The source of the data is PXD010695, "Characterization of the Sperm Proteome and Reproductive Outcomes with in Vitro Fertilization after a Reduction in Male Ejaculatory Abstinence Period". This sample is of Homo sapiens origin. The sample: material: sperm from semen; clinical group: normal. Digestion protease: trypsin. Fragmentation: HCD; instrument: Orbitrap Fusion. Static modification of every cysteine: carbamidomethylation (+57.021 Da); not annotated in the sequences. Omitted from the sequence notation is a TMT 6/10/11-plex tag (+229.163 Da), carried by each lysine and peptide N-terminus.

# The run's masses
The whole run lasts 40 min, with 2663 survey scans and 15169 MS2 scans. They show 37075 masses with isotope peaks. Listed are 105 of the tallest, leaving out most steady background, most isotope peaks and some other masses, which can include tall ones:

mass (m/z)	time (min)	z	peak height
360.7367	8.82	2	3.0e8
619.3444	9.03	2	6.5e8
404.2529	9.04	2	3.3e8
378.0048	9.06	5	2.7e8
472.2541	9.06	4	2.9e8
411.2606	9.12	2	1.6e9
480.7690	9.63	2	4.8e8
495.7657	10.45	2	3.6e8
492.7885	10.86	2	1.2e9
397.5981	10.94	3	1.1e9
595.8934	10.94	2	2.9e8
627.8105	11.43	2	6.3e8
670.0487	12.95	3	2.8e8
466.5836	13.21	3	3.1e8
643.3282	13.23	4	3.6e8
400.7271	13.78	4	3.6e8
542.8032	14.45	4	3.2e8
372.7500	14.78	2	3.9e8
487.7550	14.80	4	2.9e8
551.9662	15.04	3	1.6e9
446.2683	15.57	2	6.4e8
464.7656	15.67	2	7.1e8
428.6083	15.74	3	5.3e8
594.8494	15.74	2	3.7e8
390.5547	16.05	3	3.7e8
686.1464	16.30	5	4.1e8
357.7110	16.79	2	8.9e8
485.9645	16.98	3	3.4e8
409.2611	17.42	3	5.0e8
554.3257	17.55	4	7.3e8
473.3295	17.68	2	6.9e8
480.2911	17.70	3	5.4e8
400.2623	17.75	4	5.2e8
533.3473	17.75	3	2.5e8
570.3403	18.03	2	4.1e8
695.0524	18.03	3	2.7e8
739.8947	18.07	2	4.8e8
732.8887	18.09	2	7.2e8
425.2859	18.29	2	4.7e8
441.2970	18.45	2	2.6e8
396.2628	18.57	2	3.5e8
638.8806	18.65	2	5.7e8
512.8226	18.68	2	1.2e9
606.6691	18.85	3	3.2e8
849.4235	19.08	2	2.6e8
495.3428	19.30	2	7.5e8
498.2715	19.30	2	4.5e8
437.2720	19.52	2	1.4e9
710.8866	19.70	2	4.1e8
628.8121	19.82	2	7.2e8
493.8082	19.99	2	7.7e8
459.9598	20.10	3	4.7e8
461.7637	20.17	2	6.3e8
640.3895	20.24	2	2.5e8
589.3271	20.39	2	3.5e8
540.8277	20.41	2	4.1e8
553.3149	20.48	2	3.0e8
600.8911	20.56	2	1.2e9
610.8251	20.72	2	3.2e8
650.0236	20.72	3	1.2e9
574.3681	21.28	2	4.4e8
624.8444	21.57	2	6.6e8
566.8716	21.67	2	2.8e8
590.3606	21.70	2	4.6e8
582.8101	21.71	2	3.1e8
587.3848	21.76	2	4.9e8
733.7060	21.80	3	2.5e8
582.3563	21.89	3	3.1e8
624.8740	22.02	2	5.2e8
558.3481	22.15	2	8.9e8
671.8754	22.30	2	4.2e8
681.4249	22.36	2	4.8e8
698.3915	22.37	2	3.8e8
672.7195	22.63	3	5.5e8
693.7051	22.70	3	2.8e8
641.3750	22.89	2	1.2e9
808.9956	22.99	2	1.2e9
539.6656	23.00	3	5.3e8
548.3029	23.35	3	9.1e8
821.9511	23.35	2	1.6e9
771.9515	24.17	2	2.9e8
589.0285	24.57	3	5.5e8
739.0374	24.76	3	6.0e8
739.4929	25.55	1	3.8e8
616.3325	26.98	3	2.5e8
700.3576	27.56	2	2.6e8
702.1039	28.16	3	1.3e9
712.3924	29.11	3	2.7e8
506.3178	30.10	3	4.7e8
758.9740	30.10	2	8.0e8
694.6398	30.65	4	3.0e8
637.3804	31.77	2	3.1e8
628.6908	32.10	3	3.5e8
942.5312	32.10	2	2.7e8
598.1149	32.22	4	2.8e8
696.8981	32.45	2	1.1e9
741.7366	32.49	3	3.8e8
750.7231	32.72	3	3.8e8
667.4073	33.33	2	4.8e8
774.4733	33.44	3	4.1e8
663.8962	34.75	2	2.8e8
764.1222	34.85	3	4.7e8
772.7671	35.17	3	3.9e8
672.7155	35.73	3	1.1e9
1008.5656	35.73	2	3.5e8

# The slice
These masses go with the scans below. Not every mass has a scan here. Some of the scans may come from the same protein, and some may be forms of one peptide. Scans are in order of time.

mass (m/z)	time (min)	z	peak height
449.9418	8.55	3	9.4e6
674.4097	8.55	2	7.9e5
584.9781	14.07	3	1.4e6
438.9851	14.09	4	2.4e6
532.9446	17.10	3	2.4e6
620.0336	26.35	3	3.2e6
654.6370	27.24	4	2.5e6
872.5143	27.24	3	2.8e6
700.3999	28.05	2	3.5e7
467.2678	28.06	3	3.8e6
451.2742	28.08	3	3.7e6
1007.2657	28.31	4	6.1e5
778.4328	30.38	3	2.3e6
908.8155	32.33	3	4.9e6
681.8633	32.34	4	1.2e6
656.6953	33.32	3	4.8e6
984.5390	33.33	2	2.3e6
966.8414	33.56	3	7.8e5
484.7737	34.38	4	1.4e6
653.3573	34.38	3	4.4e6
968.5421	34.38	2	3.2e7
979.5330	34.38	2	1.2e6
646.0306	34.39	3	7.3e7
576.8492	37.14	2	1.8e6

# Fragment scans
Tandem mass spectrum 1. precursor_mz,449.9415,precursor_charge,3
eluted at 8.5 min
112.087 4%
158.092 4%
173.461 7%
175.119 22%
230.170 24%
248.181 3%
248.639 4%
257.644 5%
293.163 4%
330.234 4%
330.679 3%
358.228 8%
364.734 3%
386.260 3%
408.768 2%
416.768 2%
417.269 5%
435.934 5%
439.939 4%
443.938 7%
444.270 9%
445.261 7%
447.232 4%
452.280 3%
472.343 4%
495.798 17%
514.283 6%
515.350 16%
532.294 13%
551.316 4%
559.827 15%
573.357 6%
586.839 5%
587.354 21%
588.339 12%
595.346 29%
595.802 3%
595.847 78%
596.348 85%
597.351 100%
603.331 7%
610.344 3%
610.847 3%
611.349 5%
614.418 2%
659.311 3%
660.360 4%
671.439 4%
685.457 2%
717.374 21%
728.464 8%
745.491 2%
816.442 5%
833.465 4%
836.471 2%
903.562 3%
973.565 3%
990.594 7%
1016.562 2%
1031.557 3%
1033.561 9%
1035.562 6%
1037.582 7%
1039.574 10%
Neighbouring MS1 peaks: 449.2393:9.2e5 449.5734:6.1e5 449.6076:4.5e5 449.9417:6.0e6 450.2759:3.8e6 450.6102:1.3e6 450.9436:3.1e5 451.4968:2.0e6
Labelled peaks: 175.119 = y1 +R; 745.491 = y5; 408.768 = y6++ +A; 903.562 = y7 +S; 452.280 = y7++; 990.594 = y8 +S; 495.798 = y8++; 358.228 = b1 +Q; 445.261 = b2 +S; 532.294 = b3 +S; 603.331 = b4 +A; 717.374 = b6 +GG; 816.442 = b7 +V; 587.354 = b8++ +K; 158.092 = y1-NH3; 515.350 = y2-NH3; 614.418 = y3-NH3; 671.439 = y4-NH3; 728.464 = y5-NH3; 364.734 = y5-NH3++; 973.565 = y8-NH3; 514.283 = b3-H2O; 330.234 = a1; 417.269 = a2; 443.938 = precursor-H2O+++; 444.270 = precursor-NH3+++; 112.087 = imm(R-NH3); 230.170 = intact tag
Candidate sequences:
#1 QSSAGGVKR	very strong, 99%

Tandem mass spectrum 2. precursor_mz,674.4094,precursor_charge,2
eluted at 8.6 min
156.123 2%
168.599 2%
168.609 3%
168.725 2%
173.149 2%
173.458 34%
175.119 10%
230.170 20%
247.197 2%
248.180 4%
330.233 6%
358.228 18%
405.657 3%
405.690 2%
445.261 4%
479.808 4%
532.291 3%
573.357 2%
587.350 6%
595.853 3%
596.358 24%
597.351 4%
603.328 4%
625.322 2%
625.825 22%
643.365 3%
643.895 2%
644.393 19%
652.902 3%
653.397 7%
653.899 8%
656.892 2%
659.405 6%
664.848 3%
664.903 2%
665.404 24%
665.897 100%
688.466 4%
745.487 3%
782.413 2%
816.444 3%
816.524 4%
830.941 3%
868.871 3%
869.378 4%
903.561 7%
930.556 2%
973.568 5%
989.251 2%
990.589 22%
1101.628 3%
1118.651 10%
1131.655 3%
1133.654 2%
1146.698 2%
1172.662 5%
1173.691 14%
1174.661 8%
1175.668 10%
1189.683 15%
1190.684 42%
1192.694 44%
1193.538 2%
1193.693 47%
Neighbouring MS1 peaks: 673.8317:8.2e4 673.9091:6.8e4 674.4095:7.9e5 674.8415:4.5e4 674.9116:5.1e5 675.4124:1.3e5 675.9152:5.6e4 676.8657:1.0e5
Same neutral mass as scan 1, at another charge and at about the same time. Shared peaks include that scan's b3, b4, b7, b8++, y1, y5, y7 and y8.
Labelled peaks: 175.119 = y1 +R; 688.466 = y4 +GVK; 745.487 = y5 +G; 816.524 = y6 +A; 903.561 = y7 +S; 990.589 = y8 +S; 358.228 = b1 +Q; 445.261 = b2 +S; 532.291 = b3 +S; 603.328 = b4 +A; 816.444 = b7 +GGV; 1173.691 = b8 +K; 587.350 = b8++; 973.568 = y8-NH3; 330.233 = a1; 665.404 = precursor-H2O++; 665.897 = precursor-NH3++; 230.170 = intact tag
Candidate sequences:
#1 QSSAGGVKR	very strong, 99%

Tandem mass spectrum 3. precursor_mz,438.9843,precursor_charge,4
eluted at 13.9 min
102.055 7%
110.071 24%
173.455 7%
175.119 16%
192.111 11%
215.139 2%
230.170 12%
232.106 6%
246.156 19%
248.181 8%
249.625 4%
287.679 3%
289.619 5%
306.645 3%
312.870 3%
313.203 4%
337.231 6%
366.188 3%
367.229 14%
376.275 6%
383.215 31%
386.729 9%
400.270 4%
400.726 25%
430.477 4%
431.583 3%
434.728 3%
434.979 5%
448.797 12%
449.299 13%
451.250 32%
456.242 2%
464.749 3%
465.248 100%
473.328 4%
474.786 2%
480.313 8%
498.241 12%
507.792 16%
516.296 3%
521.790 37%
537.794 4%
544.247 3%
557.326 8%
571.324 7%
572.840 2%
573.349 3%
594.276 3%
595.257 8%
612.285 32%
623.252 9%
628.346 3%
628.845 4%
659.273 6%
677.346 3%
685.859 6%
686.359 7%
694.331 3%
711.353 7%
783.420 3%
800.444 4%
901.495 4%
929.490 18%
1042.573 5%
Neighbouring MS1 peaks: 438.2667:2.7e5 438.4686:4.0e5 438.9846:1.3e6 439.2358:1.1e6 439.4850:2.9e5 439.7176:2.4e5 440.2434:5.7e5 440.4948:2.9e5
Labelled peaks: 175.119 = y1 +R; 246.156 = y2 +A; 383.215 = y3 +H; 192.111 = y3++; 498.241 = y4 +D; 249.625 = y4++; 612.285 = y5 +N; 306.645 = y5++; 711.353 = y6 +V; 287.679 = b3++ +RTS; 800.444 = b5 +PE; 400.726 = b5++; 929.490 = b6 +E; 465.248 = b6++; 1042.573 = b7 +L; 521.790 = b7++; 571.324 = b8++ +V; 628.346 = b9++ +N; 685.859 = b10++ +D; 366.188 = y3-NH3; 594.276 = y5-H2O; 595.257 = y5-NH3; 694.331 = y6-NH3; 557.326 = b3-NH3; 783.420 = b5-NH3; 456.242 = b6-H2O++; 677.346 = b10-NH3++; 901.495 = a6; 434.728 = precursor-NH3++++; 102.055 = imm(E); 110.071 = imm(H); 230.170 = intact tag; 434.979 = precursor-NH3++++ isotope; 628.845 = b9++ isotope; 686.359 = b10++ isotope
Candidate sequences:
#1 RTSPEELVNDHAR	very strong, 99%

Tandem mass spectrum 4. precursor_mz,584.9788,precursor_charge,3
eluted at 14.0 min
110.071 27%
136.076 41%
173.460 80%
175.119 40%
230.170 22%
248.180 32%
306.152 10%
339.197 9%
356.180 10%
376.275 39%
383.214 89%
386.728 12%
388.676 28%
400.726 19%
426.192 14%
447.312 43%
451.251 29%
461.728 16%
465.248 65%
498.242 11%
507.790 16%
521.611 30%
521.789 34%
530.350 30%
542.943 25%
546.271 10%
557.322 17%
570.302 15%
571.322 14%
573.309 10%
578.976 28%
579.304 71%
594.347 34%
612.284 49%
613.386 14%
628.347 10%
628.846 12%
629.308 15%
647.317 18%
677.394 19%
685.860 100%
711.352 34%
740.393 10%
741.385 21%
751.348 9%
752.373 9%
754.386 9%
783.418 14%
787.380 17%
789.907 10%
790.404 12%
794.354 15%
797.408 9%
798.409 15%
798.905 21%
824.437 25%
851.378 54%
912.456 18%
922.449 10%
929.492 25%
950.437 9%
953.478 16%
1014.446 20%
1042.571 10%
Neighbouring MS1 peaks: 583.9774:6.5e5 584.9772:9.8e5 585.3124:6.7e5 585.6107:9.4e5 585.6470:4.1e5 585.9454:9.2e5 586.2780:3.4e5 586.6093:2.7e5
Same neutral mass as scan 3, in a different charge state and at about the same time. Shared peaks include that scan's b8++, b9++, b10++, y1, y3, y4, y5 and y6.
Labelled peaks: 175.119 = y1 +R; 383.214 = y3 +HA; 498.242 = y4 +D; 612.284 = y5 +N; 711.352 = y6 +V; 356.180 = y6++; 824.437 = y7 +L; 953.478 = y8 +E; 400.726 = b5++; 929.492 = b6 +E; 465.248 = b6++; 1042.571 = b7 +L; 521.789 = b7++; 571.322 = b8++ +V; 628.347 = b9++ +N; 685.860 = b10++ +D; 754.386 = b11++ +H; 789.907 = b12++ +A; 557.322 = b3-NH3; 783.418 = b5-NH3; 912.456 = b6-NH3; 578.976 = precursor-H2O+++; 579.304 = precursor-NH3+++; 110.071 = imm(H); 230.170 = intact tag; 628.846 = b9++ isotope; 790.404 = b12++ isotope
Candidate sequences:
#1 RTSPEELVNDHAR	very strong, 99%

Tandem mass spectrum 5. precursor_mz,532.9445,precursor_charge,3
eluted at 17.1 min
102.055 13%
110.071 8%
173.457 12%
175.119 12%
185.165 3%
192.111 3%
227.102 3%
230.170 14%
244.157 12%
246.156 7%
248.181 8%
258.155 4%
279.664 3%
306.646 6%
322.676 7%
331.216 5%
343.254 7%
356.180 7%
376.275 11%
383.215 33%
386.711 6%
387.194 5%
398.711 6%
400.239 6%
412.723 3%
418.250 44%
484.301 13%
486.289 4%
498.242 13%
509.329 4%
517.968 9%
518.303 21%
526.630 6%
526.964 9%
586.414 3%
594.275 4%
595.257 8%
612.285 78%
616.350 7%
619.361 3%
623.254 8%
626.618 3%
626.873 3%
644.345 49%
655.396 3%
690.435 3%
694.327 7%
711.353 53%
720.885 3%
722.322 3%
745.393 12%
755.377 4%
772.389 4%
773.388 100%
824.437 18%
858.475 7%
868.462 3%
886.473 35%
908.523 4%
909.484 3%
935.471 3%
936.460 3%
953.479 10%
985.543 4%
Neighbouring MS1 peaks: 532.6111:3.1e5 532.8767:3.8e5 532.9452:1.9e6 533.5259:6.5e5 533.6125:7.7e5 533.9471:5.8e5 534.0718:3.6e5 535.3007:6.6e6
Compared with scan 3, the neutral mass is about 156.10 Da lighter. Shared peaks include scan 3's y1, y2, y3, y3++, y4, y5, y5++ and y6. Shifted by that mass: scan 3's b5 to 644.345 (b4 here), b6 to 773.388 (b5 here), b7 to 886.473 (b6 here).
Labelled peaks: 175.119 = y1 +R; 246.156 = y2 +A; 383.215 = y3 +H; 192.111 = y3++; 498.242 = y4 +D; 612.285 = y5 +N; 306.646 = y5++; 711.353 = y6 +V; 356.180 = y6++; 824.437 = y7 +L; 412.723 = y7++; 953.479 = y8 +E; 331.216 = b1 +T; 418.250 = b2 +S; 644.345 = b4 +PE; 773.388 = b5 +E; 886.473 = b6 +L; 985.543 = b7 +V; 594.275 = y5-H2O; 595.257 = y5-NH3; 694.327 = y6-NH3; 935.471 = y8-H2O; 936.460 = y8-NH3; 400.239 = b2-H2O; 755.377 = b5-H2O; 868.462 = b6-H2O; 616.350 = a4; 745.393 = a5; 858.475 = a6; 227.102 = int. PE; 102.055 = imm(E); 110.071 = imm(H); 230.170 = intact tag
Candidate sequences:
#1 TSPEELVNDHAR	very strong, 99%

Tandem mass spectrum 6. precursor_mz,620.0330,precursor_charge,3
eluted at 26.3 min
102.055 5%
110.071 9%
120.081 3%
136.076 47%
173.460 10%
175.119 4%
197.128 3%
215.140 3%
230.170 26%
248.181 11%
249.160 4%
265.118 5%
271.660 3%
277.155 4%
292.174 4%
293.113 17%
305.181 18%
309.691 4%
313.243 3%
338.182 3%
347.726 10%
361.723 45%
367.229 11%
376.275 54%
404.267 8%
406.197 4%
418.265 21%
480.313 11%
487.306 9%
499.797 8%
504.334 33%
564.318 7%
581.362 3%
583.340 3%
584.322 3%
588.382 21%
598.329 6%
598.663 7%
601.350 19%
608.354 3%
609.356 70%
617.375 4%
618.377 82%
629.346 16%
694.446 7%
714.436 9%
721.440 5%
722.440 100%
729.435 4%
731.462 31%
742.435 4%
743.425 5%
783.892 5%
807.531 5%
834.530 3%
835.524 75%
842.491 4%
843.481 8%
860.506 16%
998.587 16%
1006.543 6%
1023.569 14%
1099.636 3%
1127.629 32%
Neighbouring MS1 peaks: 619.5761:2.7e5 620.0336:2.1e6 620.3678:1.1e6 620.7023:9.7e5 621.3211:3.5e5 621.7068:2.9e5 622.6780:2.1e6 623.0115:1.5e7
Labelled peaks: 376.275 = y1 +K; 504.334 = y2 +Q; 618.377 = y3 +N; 309.691 = y3++; 731.462 = y4 +I; 860.506 = y5 +E; 1023.569 = y6 +Y; 367.229 = b1 +H; 480.313 = b2 +L; 609.356 = b3 +E; 305.181 = b3++; 722.440 = b4 +I; 361.723 = b4++; 835.524 = b5 +I; 418.265 = b5++; 998.587 = b6 +Y; 499.797 = b6++; 1127.629 = b7 +E; 564.318 = b7++; 487.306 = y2-NH3; 601.350 = y3-NH3; 714.436 = y4-NH3; 842.491 = y5-H2O; 843.481 = y5-NH3; 1006.543 = y6-NH3; 581.362 = a3; 694.446 = a4; 807.531 = a5; 1099.636 = a7; 249.160 = int. IY-CO; 265.118 = int. YE-CO; 277.155 = int. IY; 293.113 = int. YE; 406.197 = int. IYE; 102.055 = imm(E); 110.071 = imm(H); 136.076 = imm(Y); 230.170 = intact tag
Candidate sequences:
#1 HLEIIYEINQK	very strong, 99%

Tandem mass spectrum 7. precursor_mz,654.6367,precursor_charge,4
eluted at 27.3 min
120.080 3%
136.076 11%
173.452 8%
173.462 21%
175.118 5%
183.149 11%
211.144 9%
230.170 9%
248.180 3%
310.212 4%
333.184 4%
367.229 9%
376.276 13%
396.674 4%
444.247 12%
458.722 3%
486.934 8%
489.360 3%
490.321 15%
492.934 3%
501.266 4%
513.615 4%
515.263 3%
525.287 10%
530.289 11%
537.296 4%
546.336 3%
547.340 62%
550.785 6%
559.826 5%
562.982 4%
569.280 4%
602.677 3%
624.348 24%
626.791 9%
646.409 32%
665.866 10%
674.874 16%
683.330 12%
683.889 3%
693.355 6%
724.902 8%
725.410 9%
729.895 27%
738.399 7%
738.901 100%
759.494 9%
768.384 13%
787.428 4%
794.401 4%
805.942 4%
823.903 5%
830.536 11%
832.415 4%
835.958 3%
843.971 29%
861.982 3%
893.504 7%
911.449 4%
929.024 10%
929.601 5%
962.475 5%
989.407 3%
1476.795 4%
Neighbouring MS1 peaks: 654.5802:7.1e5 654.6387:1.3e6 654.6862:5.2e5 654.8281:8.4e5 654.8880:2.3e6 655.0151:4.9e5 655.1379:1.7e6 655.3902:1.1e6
Labelled peaks: 376.276 = y1 +K; 490.321 = y2 +N; 547.340 = y3 +G; 646.409 = y4 +V; 759.494 = y5 +L; 830.536 = y6 +A; 929.601 = y7 +V; 559.826 = b6++; 624.348 = b7++ +E; 674.874 = b8++ +T; 1476.795 = b9 +Q; 738.901 = b9++; 787.428 = b10++ +P; 843.971 = b11++ +L; 893.504 = b12++ +V; 929.024 = b13++ +A; 665.866 = b8-H2O++; 729.895 = b9-H2O++; 183.149 = int. PL-CO; 211.144 = int. PL; 310.212 = int. PLV; 230.170 = intact tag
Candidate sequences:
#1 KVSEESETQPLVALVGNK	very strong, 99%

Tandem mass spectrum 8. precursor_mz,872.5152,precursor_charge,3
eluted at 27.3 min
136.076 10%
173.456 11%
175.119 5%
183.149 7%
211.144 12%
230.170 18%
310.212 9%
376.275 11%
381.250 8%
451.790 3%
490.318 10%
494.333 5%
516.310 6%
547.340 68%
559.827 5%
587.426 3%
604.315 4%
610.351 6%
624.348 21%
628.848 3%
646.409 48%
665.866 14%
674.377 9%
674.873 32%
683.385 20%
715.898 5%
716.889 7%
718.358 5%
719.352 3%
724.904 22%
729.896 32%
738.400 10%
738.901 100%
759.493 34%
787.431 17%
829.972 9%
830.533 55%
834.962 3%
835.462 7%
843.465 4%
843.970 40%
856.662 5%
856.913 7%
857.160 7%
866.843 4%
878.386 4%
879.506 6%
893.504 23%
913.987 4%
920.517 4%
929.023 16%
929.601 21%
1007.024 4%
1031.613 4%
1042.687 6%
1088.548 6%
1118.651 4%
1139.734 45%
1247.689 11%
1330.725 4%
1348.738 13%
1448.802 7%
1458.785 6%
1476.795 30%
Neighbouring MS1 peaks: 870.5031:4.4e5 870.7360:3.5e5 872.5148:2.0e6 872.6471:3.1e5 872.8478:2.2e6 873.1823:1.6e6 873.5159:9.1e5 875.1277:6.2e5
The same neutral mass as scan 7, in a different charge state and at about the same time. Shared peaks include that scan's b13++, y1, y2, y3, y4, y5, y6 and y7.
Labelled peaks: 376.275 = y1 +K; 490.318 = y2 +N; 547.340 = y3 +G; 646.409 = y4 +V; 759.493 = y5 +L; 830.533 = y6 +A; 929.601 = y7 +V; 1042.687 = y8 +L; 1139.734 = y9 +P; 587.426 = b1 +K; 451.790 = b4++ +VSE; 1031.613 = b5 +E; 516.310 = b5++; 1118.651 = b6 +S; 559.827 = b6++; 1247.689 = b7 +E; 624.348 = b7++; 1348.738 = b8 +T; 674.873 = b8++; 1476.795 = b9 +Q; 738.901 = b9++; 787.431 = b10++ +P; 843.970 = b11++ +L; 893.504 = b12++ +V; 929.023 = b13++ +A; 1330.725 = b8-H2O; 665.866 = b8-H2O++; 1458.785 = b9-H2O; 729.896 = b9-H2O++; 834.962 = b11-H2O++; 835.462 = b11-NH3++; 920.517 = b13-NH3++; 1448.802 = a9; 866.843 = precursor-NH3+++; 183.149 = int. PL-CO; 211.144 = int. PL; 310.212 = int. PLV; 381.250 = int. PLVA; 494.333 = int. PLVAL; 230.170 = intact tag
Candidate sequences:
#1 KVSEESETQPLVALVGNK	very strong, 99%

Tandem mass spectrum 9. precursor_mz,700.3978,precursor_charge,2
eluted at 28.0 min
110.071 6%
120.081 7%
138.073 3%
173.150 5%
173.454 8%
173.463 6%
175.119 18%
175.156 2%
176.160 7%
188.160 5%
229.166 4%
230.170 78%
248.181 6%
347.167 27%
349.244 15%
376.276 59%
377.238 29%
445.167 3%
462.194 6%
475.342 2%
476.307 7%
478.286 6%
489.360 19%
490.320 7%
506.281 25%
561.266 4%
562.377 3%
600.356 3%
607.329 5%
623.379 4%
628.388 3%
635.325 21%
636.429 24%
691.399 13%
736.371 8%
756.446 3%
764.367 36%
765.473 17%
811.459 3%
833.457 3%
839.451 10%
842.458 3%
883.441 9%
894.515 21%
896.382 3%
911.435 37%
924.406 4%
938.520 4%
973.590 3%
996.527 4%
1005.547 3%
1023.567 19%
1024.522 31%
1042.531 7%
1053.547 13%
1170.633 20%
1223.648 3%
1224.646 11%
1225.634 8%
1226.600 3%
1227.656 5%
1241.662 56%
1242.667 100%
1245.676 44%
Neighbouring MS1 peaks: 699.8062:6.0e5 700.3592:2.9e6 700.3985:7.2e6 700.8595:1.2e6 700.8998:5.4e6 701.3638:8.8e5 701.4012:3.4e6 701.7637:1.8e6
Labelled peaks: 376.276 = y1 +K; 489.360 = y2 +I; 636.429 = y3 +F; 765.473 = y4 +E; 894.515 = y5 +E; 1023.567 = y6 +E; 377.238 = b1 +F; 506.281 = b2 +E; 635.325 = b3 +E; 764.367 = b4 +E; 911.435 = b5 +F; 1024.522 = b6 +I; 1005.547 = y6-H2O; 349.244 = a1; 478.286 = a2; 607.329 = a3; 736.371 = a4; 883.441 = a5; 996.527 = a6; 691.399 = precursor-H2O++; 120.081 = imm(F); 230.170 = intact tag
Candidate sequences:
#1 FEEEFIK	very strong, 99%

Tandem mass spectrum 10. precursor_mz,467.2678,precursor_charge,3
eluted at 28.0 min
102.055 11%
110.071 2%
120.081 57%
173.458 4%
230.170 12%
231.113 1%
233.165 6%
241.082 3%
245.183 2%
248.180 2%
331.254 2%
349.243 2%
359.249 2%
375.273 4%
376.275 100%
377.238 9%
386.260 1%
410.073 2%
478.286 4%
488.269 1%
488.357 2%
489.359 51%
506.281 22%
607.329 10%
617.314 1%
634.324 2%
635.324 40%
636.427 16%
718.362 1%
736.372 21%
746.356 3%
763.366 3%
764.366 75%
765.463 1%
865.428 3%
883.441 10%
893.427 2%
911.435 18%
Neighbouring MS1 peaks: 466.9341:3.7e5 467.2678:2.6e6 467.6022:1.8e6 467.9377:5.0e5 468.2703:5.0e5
Same neutral mass as scan 9, in a different charge state and at about the same time. Shared peaks include that scan's b2, b3, b4, b5, y1, y2, y3 and y4.
Labelled peaks: 376.275 = y1 +K; 489.359 = y2 +I; 245.183 = y2++; 636.427 = y3 +F; 765.463 = y4 +E; 377.238 = b1 +F; 506.281 = b2 +E; 635.324 = b3 +E; 764.366 = b4 +E; 911.435 = b5 +F; 359.249 = y1-NH3; 488.269 = b2-H2O; 617.314 = b3-H2O; 746.356 = b4-H2O; 893.427 = b5-H2O; 349.243 = a1; 478.286 = a2; 607.329 = a3; 736.372 = a4; 883.441 = a5; 102.055 = imm(E); 120.081 = imm(F); 230.170 = intact tag
Candidate sequences:
#1 FEEEFIK	very strong, 99%

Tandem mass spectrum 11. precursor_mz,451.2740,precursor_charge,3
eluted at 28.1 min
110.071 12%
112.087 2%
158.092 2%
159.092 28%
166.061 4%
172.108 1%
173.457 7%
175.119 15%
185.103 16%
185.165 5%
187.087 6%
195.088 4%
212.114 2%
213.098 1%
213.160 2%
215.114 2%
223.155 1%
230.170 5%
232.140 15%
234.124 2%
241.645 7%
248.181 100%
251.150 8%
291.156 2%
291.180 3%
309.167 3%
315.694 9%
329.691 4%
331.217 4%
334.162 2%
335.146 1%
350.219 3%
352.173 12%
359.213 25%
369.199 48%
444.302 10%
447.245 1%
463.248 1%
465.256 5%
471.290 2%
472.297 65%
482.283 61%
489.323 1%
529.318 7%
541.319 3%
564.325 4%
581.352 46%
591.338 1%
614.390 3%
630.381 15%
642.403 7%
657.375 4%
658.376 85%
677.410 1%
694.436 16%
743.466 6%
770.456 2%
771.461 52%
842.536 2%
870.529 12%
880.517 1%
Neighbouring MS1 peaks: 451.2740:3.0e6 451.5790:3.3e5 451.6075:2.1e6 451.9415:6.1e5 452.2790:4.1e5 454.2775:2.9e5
Labelled peaks: 175.119 = y1 +R; 232.140 = y2 +G; 369.199 = y3 +H; 185.103 = y3++; 482.283 = y4 +I; 241.645 = y4++; 581.352 = y5 +V; 291.180 = y5++; 694.436 = y6 +L; 880.517 = y7 +W; 359.213 = b1 +E; 472.297 = b2 +L; 658.376 = b3 +W; 771.461 = b4 +L; 870.529 = b5 +V; 158.092 = y1-NH3; 215.114 = y2-NH3; 352.173 = y3-NH3; 465.256 = y4-NH3; 564.325 = y5-NH3; 677.410 = y6-NH3; 331.217 = a1; 444.302 = a2; 630.381 = a3; 743.466 = a4; 842.536 = a5; 185.165 = int. LV-CO; 195.088 = int. HG; 213.160 = int. LV; 223.155 = int. IH-CO; 251.150 = int. IH; 350.219 = int. VIH; 110.071 = imm(H); 112.087 = imm(R-NH3); 159.092 = imm(W); 230.170 = intact tag
Candidate sequences:
#1 ELWLVIHGR	very strong, 99%

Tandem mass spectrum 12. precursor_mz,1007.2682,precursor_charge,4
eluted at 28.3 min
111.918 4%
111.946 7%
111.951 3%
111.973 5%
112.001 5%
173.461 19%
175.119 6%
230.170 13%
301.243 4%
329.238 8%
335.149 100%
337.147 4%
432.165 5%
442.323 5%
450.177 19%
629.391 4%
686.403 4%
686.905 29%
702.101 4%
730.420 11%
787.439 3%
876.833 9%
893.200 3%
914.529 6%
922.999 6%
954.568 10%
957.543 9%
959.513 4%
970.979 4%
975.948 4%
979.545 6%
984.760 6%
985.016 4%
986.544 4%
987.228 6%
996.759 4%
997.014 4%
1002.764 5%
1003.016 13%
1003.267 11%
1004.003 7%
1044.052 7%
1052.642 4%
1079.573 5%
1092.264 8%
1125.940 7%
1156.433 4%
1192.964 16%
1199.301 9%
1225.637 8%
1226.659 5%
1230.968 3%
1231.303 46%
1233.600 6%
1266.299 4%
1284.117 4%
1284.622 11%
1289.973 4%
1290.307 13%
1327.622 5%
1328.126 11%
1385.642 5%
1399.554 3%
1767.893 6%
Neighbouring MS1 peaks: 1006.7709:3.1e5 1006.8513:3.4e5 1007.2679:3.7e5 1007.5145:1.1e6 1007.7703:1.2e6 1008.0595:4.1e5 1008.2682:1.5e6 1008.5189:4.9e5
Labelled peaks: 175.119 = y1 +R; 335.149 = y2 +C; 450.177 = y3 +N(+0.98); 1156.433 = y10; 1284.117 = y20++; 1327.622 = y21++ +S; 329.238 = b1 +V; 442.323 = b2 +L; 730.420 = b4 +CQ; 787.439 = b5 +G; 629.391 = b7++ +LK; 686.905 = b8++ +D; 922.999 = b12++; 979.545 = b13++ +L; 1044.052 = b14++ +E; 1079.573 = b15++ +A; 876.833 = b17+++ +LK; 914.529 = b18+++ +L; 957.543 = b19+++ +E; 986.544 = b20+++ +S; 1192.964 = b26+++; 1231.303 = b27+++ +N(+0.98); 432.165 = y3-H2O; 301.243 = a1; 1002.764 = precursor-H2O++++; 1003.016 = precursor-NH3++++; 230.170 = intact tag; 1003.267 = precursor-NH3++++ isotope; 1284.622 = y20++ isotope; 1328.126 = y21++ isotope
Candidate sequences:
#1 VLCQGLKDSPCQLEALKLESCGVTSDN(+0.98)CR	very strong, 99%

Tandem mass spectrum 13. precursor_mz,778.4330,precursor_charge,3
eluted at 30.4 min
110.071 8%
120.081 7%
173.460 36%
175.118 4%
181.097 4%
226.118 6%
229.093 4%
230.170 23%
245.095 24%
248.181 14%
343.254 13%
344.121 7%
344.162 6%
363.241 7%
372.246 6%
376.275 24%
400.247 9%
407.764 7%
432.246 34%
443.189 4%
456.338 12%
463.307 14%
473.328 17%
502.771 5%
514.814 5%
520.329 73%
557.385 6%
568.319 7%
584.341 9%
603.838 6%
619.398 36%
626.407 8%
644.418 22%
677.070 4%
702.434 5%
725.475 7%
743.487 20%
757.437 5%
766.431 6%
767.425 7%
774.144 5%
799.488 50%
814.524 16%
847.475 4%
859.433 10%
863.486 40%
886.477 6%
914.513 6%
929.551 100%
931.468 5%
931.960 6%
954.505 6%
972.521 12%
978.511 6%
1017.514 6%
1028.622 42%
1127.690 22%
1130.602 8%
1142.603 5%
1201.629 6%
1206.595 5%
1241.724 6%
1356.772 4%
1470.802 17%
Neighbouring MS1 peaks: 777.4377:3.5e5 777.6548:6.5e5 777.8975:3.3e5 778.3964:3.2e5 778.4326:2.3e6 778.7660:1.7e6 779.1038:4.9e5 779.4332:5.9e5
Labelled peaks: 376.275 = y1 +K; 463.307 = y2 +S; 520.329 = y3 +G; 619.398 = y4 +V; 766.431 = y5 +M(+15.99); 863.486 = y6 +P; 432.246 = y6++; 978.511 = y7 +D; 1206.595 = y9 +NN; 343.254 = b1 +L; 456.338 = b2 +I; 557.385 = b3 +T; 644.418 = b4 +S; 743.487 = b5 +V; 814.524 = b6 +A; 929.551 = b7 +D; 1028.622 = b8 +V; 1127.690 = b9 +V; 1241.724 = b10 +N; 1470.802 = b12 +ND; 702.434 = y5-CH4SO; 799.488 = y6-CH4SO; 400.247 = y6-CH4SO++; 914.513 = y7-CH4SO; 1142.603 = y9-CH4SO; 626.407 = b4-H2O; 725.475 = b5-H2O; 229.093 = int. NN; 245.095 = int. PM(+15.99); 344.121 = int. NND; 344.162 = int. PM(+15.99)V; 443.189 = int. VNND; 230.170 = intact tag
Candidate sequences:
#1 LITSVADVVNNDPM(+15.99)VGSK	very strong, 99%

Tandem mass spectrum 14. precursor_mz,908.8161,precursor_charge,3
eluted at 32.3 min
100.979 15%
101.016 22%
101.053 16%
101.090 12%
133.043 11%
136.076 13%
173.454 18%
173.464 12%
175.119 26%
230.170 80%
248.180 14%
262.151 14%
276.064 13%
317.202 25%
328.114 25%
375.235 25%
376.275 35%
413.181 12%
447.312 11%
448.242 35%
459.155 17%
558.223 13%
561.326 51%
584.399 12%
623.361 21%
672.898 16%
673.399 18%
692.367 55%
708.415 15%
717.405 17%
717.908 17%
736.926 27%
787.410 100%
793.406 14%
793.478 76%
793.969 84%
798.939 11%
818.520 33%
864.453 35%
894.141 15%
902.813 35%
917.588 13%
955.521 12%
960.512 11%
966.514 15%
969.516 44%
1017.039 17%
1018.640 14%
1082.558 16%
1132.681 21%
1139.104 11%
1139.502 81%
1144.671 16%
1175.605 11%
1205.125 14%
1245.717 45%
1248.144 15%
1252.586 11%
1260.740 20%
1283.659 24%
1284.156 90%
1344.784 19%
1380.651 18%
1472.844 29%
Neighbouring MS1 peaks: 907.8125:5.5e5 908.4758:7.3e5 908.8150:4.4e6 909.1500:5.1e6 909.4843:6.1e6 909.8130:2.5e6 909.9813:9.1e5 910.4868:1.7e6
Labelled peaks: 175.119 = y1 +R; 262.151 = y2 +S; 375.235 = y3 +I; 787.410 = y6 +PWE; 1144.671 = y7 +K; 1245.717 = y8 +T; 623.361 = y8++; 1344.784 = y9 +V; 672.898 = y9++; 708.415 = y10++ +A; 1472.844 = y11 +G; 736.926 = y11++; 966.514 = y15++; 1017.039 = y16++ +T; 1082.558 = y17++ +M; 1139.104 = y18++ +L; 317.202 = b1 +S; 448.242 = b2 +M; 561.326 = b3 +L; 692.367 = b4 +M; 864.453 = b6 +TA; 1139.502 = b8 +CD; 1252.586 = b9 +L; 1380.651 = b11 +GA; 969.516 = b14++ +VTK; 1175.605 = b17++ +PWE; 960.512 = b14-H2O++; 902.813 = precursor-H2O+++; 276.064 = int. CD; 413.181 = int. PWE; 133.043 = imm(C(cam)); 230.170 = intact tag; 673.399 = y9++ isotope
Candidate sequences:
#1 SMLMTACDLGAVTKPWEISR	very strong, 99%

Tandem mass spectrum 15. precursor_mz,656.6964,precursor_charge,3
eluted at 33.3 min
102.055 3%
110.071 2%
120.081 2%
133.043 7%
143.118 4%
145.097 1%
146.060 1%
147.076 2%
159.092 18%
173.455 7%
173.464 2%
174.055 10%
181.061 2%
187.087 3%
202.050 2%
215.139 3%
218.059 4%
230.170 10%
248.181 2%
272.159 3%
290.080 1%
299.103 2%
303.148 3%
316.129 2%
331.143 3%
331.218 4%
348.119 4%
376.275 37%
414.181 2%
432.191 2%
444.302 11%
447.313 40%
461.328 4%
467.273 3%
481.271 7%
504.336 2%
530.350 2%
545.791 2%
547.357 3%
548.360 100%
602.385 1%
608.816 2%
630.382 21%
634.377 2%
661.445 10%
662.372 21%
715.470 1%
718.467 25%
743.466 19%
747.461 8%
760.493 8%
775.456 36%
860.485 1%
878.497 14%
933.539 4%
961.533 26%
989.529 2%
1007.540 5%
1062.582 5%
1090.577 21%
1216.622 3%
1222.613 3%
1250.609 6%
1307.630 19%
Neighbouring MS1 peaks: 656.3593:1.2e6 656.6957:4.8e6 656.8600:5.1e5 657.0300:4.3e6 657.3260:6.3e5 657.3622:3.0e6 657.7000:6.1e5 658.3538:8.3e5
Labelled peaks: 376.275 = y1 +K; 447.313 = y2 +A; 548.360 = y3 +T; 661.445 = y4 +I; 718.467 = y5 +G; 878.497 = y6 +C; 1007.540 = y7 +E; 331.218 = b1 +T; 444.302 = b2 +L; 662.372 = b3 +W(+31.99); 775.456 = b4 +I; 961.533 = b5 +W; 1090.577 = b6 +E; 1250.609 = b7 +C; 1307.630 = b8 +G; 530.350 = y3-H2O; 860.485 = y6-H2O; 989.529 = y7-H2O; 634.377 = a3; 747.461 = a4; 933.539 = a5; 1062.582 = a6; 1222.613 = a7; 215.139 = int. IT; 218.059 = int. CG; 272.159 = int. GIT; 290.080 = int. EC; 316.129 = int. WE; 331.143 = int. CGI; 432.191 = int. CGIT; 102.055 = imm(E); 133.043 = imm(C(cam)); 159.092 = imm(W); 230.170 = intact tag
Candidate sequences:
#1 TLW(+31.99)IWECGITAK	weak, 60%
#2 TLWIW(+31.99)ECGITAK	very weak, 30%

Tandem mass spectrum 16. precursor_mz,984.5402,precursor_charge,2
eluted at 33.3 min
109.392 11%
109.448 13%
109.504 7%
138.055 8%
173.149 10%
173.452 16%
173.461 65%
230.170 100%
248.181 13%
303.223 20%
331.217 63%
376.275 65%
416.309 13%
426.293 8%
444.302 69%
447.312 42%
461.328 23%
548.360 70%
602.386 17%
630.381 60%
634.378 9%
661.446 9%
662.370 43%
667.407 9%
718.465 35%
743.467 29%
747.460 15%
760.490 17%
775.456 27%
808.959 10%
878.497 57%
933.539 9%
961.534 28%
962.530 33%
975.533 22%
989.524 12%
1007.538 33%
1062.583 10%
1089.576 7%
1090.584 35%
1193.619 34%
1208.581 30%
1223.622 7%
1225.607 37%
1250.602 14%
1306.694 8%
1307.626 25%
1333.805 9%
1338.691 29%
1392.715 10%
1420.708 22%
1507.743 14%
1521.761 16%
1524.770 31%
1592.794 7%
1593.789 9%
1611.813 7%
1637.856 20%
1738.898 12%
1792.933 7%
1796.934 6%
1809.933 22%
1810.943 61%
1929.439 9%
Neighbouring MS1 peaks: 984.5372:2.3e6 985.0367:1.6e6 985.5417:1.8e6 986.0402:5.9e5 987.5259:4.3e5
Labelled peaks: 376.275 = y1 +K; 447.312 = y2 +A; 548.360 = y3 +T; 661.446 = y4 +I; 718.465 = y5 +G; 878.497 = y6 +C; 1007.538 = y7 +E; 1225.607 = y8 +W(+31.99); 1338.691 = y9 +I; 1524.770 = y10 +W; 1637.856 = y11 +L; 331.217 = b1 +T; 444.302 = b2 +L; 630.381 = b3 +W; 743.467 = b4 +I; 961.534 = b5 +W(+31.99); 1090.584 = b6 +E; 1250.602 = b7 +C; 1307.626 = b8 +G; 1420.708 = b9 +I; 1521.761 = b10 +T; 1592.794 = b11 +A; 989.524 = y7-H2O; 1208.581 = y8-NH3; 1507.743 = y10-NH3; 426.293 = b2-H2O; 303.223 = a1; 416.309 = a2; 602.386 = a3; 933.539 = a5; 1062.583 = a6; 1392.715 = a9; 975.533 = precursor-H2O++; 230.170 = intact tag; 962.530 = b5 isotope; 1593.789 = b11 isotope
Candidate sequences:
#1 TLWIW(+31.99)ECGITAK	strong, 85%
#2 TLW(+31.99)IWECGITAK	very weak, 5%

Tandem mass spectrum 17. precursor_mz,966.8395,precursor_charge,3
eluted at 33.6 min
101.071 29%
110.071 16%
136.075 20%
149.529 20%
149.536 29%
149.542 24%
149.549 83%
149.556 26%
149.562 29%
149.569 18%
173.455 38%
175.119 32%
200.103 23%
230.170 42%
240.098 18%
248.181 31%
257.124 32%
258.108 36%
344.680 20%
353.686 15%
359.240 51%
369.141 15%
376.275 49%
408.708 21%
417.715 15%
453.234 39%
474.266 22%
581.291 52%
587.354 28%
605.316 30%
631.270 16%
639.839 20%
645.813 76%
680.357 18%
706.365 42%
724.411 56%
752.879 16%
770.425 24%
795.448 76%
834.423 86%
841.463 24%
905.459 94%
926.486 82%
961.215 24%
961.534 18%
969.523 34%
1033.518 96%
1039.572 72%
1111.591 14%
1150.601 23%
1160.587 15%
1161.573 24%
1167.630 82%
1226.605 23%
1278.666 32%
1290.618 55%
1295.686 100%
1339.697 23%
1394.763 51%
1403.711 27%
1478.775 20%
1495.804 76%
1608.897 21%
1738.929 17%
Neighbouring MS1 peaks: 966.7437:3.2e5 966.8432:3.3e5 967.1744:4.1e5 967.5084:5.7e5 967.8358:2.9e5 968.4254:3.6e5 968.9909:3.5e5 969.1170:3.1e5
Labelled peaks: 175.119 = y1 +R; 359.240 = y3 +AI; 474.266 = y4 +D; 587.354 = y5 +L; 724.411 = y6 +H; 795.448 = y7 +A; 926.486 = y8 +M; 1039.572 = y9 +L; 1167.630 = y10 +Q; 1295.686 = y11 +Q; 1394.763 = y12 +V; 1495.804 = y13 +T; 1608.897 = y14 +I; 605.316 = b3 +EM(+15.99)V; 706.365 = b4 +T; 834.423 = b5 +Q; 905.459 = b6 +A; 1033.518 = b7 +Q; 1161.573 = b8 +Q; 1290.618 = b9 +E; 1403.711 = b10 +I; 1150.601 = y10-NH3; 1278.666 = y11-NH3; 639.839 = y11-NH3++; 1478.775 = y13-NH3; 770.425 = b5-CH4SO; 841.463 = b6-CH4SO; 969.523 = b7-CH4SO; 1339.697 = b10-CH4SO; 200.103 = int. QA; 240.098 = int. QE-H2O; 257.124 = int. QQ; 258.108 = int. QE; 101.071 = imm(Q); 110.071 = imm(H); 230.170 = intact tag
Candidate sequences:
#1 EM(+15.99)VTQAQQEITVQQLMAHLDAIR	very strong, 98%

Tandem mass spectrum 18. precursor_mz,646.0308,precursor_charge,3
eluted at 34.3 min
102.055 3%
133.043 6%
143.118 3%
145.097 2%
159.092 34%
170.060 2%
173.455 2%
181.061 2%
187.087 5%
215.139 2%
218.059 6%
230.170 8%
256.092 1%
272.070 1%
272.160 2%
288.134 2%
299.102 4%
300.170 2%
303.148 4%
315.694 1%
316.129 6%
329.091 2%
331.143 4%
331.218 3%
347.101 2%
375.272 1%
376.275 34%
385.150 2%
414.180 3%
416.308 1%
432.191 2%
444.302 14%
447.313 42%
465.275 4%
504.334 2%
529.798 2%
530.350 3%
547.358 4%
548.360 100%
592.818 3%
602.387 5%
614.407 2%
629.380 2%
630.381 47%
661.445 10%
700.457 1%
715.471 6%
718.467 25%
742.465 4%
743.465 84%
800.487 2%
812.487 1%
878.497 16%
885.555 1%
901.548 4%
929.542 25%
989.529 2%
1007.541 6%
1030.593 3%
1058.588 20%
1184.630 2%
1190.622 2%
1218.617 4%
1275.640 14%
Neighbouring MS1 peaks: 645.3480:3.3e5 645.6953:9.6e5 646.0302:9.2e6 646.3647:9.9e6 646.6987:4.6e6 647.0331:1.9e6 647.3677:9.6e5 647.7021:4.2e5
Relative to scan 16, this peptide measures about 32.00 Da lighter. Shared peaks include that scan's b4, y1, y2, y3, y4, y5, y6 and y7. Shifted by that mass: that scan's b5 to 929.542, b6 to 1058.588, b7 to 1218.617, b8 to 1275.640.
Labelled peaks: 376.275 = y1 +K; 447.313 = y2 +A; 548.360 = y3 +T; 661.445 = y4 +I; 718.467 = y5 +G; 878.497 = y6 +C; 1007.541 = y7 +E; 331.218 = b1 +T; 444.302 = b2 +L; 630.381 = b3 +W; 743.465 = b4 +I; 929.542 = b5 +W; 1058.588 = b6 +E; 1218.617 = b7 +C; 1275.640 = b8 +G; 530.350 = y3-H2O; 700.457 = y5-H2O; 989.529 = y7-H2O; 416.308 = a2; 602.387 = a3; 715.471 = a4; 901.548 = a5; 1030.593 = a6; 1190.622 = a7; 215.139 = int. IT; 218.059 = int. CG; 272.160 = int. GIT; 288.134 = int. WE-CO; 300.170 = int. LW; 316.129 = int. WE; 329.091 = int. ECG-H2O; 331.143 = int. CGI; 347.101 = int. ECG; 432.191 = int. CGIT; 102.055 = imm(E); 133.043 = imm(C(cam)); 159.092 = imm(W); 230.170 = intact tag
Candidate sequences:
#1 TLWIWECGITAK	very strong, 99%

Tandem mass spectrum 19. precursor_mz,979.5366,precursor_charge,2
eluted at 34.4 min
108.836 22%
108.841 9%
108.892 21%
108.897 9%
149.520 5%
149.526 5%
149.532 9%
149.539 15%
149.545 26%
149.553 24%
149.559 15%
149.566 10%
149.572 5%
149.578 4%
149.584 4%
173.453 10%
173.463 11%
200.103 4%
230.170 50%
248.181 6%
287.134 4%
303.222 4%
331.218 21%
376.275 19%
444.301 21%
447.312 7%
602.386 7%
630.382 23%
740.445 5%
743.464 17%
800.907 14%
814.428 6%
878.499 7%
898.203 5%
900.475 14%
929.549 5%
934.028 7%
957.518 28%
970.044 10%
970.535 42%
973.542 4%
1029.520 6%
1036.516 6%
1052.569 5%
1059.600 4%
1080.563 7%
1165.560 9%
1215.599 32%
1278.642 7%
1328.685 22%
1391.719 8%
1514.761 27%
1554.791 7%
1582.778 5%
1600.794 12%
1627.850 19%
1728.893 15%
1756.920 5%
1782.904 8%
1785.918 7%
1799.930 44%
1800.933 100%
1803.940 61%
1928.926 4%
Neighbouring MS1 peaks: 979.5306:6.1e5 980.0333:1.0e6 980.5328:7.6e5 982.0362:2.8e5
Compared with scan 18, this peptide measures about 21.99 Da heavier. The peaks in common include that scan's b1, b2, b3, b4, b5, y1, y2 and y6. Moved by the same mass: that scan's b6 to 1080.563, y7 to 1029.520.
Labelled peaks: 376.275 = y1 +K; 447.312 = y2 +A; 878.499 = y6; 1029.520 = y7 +E(+21.98); 1215.599 = y8 +W; 1328.685 = y9 +I; 1514.761 = y10 +W; 1627.850 = y11 +L; 814.428 = y11++; 331.218 = b1 +T; 444.301 = b2 +L; 630.382 = b3 +W; 743.464 = b4 +I; 929.549 = b5 +W; 1080.563 = b6 +E(+21.98); 1582.778 = b11; 303.222 = a1; 602.386 = a3; 1052.569 = a6; 1554.791 = a11; 970.535 = precursor-H2O++; 230.170 = intact tag
Candidate sequences:
#1 TLWIWECGITAK with a sodium ion in place of a proton (+21.982 Da); the site is not settled	strong, 90%

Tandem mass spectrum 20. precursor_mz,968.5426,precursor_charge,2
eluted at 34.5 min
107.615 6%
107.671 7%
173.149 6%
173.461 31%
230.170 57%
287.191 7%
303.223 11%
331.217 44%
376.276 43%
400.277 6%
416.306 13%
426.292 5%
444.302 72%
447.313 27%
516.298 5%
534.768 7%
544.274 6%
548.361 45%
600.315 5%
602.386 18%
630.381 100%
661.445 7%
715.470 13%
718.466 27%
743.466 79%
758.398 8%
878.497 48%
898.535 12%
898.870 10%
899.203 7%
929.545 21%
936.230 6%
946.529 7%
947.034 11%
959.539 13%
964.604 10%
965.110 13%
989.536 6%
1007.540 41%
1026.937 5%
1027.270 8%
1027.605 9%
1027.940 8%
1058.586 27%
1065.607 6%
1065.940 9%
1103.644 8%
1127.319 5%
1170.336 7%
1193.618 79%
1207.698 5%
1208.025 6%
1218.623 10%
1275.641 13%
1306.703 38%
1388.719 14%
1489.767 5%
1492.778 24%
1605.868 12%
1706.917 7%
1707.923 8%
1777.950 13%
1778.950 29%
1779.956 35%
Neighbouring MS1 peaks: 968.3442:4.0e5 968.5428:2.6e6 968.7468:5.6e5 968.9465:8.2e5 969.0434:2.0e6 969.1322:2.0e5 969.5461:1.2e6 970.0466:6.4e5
The same neutral mass as scan 18, in a different charge state and at about the same time. Shared peaks include scan 18's b8, y1, y2, y3, y4, y5, y6 and y7.
Labelled peaks: 376.276 = y1 +K; 447.313 = y2 +A; 548.361 = y3 +T; 661.445 = y4 +I; 718.466 = y5 +G; 878.497 = y6 +C; 1007.540 = y7 +E; 1193.618 = y8 +W; 1306.703 = y9 +I; 1492.778 = y10 +W; 1605.868 = y11 +L; 331.217 = b1 +T; 444.302 = b2 +L; 630.381 = b3 +W; 743.466 = b4 +I; 929.545 = b5 +W; 1058.586 = b6 +E; 1218.623 = b7 +C; 1275.641 = b8 +G; 1388.719 = b9 +I; 1489.767 = b10 +T; 989.536 = y7-H2O; 426.292 = b2-H2O; 303.223 = a1; 416.306 = a2; 602.386 = a3; 715.470 = a4; 959.539 = precursor-H2O++; 230.170 = intact tag
Candidate sequences:
#1 TLWIWECGITAK	very strong, 99%

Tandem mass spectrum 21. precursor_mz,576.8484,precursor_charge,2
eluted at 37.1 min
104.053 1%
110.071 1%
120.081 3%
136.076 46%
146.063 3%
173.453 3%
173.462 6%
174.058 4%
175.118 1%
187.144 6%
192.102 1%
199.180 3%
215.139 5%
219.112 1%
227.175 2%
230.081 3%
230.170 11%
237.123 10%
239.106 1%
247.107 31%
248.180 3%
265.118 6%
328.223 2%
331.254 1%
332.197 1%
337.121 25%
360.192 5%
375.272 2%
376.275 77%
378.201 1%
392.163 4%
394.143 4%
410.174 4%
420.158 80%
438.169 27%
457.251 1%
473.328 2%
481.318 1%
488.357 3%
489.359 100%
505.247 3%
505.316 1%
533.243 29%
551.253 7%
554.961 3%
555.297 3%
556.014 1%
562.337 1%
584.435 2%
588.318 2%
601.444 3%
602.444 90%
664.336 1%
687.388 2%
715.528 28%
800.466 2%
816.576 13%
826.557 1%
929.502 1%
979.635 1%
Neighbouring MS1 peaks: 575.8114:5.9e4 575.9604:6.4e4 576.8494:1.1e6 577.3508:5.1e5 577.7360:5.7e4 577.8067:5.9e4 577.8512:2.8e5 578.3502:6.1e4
Labelled peaks: none made
Candidate sequences: none found

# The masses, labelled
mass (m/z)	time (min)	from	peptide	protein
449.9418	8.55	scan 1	QSSAGGVKR	SPANXC (or a close relative)
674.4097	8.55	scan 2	QSSAGGVKR	SPANXC (or a close relative)
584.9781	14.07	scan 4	RTSPEELVNDHAR	SPANXC (or a close relative)
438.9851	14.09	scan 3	RTSPEELVNDHAR	SPANXC (or a close relative)
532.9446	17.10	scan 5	TSPEELVNDHAR	SPANXC (or a close relative)
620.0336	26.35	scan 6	HLEIIYEINQK	PYGL
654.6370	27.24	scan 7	KVSEESETQPLVALVGNK	RAB28
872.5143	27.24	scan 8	KVSEESETQPLVALVGNK	RAB28
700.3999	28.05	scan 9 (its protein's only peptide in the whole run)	FEEEFIK	SNX9 (rests on one peptide)
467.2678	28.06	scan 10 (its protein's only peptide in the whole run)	FEEEFIK	SNX9 (rests on one peptide)
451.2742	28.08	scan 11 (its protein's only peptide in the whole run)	ELWLVIHGR	CYB5B (rests on one peptide)
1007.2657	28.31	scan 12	VLCQGLKDSPCQLEALKLESCGVTSDN(+0.98)CR	RNH1
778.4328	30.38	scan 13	LITSVADVVNNDPM(+15.99)VGSK	PYGL
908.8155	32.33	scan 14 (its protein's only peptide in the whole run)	SMLMTACDLGAVTKPWEISR	PDE11A (rests on one peptide)
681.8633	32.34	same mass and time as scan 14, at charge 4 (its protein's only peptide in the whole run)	SMLMTACDLGAVTKPWEISR	PDE11A (rests on one peptide)
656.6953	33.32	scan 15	TLW(+31.99)IWECGITAK (site uncertain)	RNH1
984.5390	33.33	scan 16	TLWIW(+31.99)ECGITAK (site uncertain)	RNH1
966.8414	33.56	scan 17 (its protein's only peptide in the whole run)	EM(+15.99)VTQAQQEITVQQLMAHLDAIR	CCDC90B (rests on one peptide)
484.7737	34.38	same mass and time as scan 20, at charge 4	TLWIWECGITAK	RNH1
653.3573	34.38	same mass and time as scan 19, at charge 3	TLWIWECGITAK with a sodium ion in place of a proton (+21.982 Da) (unlocalised)	RNH1
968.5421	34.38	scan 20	TLWIWECGITAK	RNH1
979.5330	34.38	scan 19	TLWIWECGITAK with a sodium ion in place of a proton (+21.982 Da); the site is not settled	RNH1
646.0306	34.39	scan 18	TLWIWECGITAK	RNH1
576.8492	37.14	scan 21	unlabelled	-

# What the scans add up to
- Scans 1, 2, 3, 4 and 5: 3 peptides of Sperm protein associated with the nucleus on the X chromosome C (SPANXC, Q9NY87). These scans cover residues 4-12 and 61-73 of its 97 residues. Each could also come from a close relative.
- Scans 6 and 13: 2 peptides of Glycogen phosphorylase, liver form (PYGL, P06737). These scans cover residues 400-410 and 623-640 of its 847 residues.
- Scans 12, 15, 16, 18, 19 and 20: 2 peptides of Ribonuclease inhibitor (RNH1, P13489). These scans cover residues 189-217 and 260-271 of its 461 residues.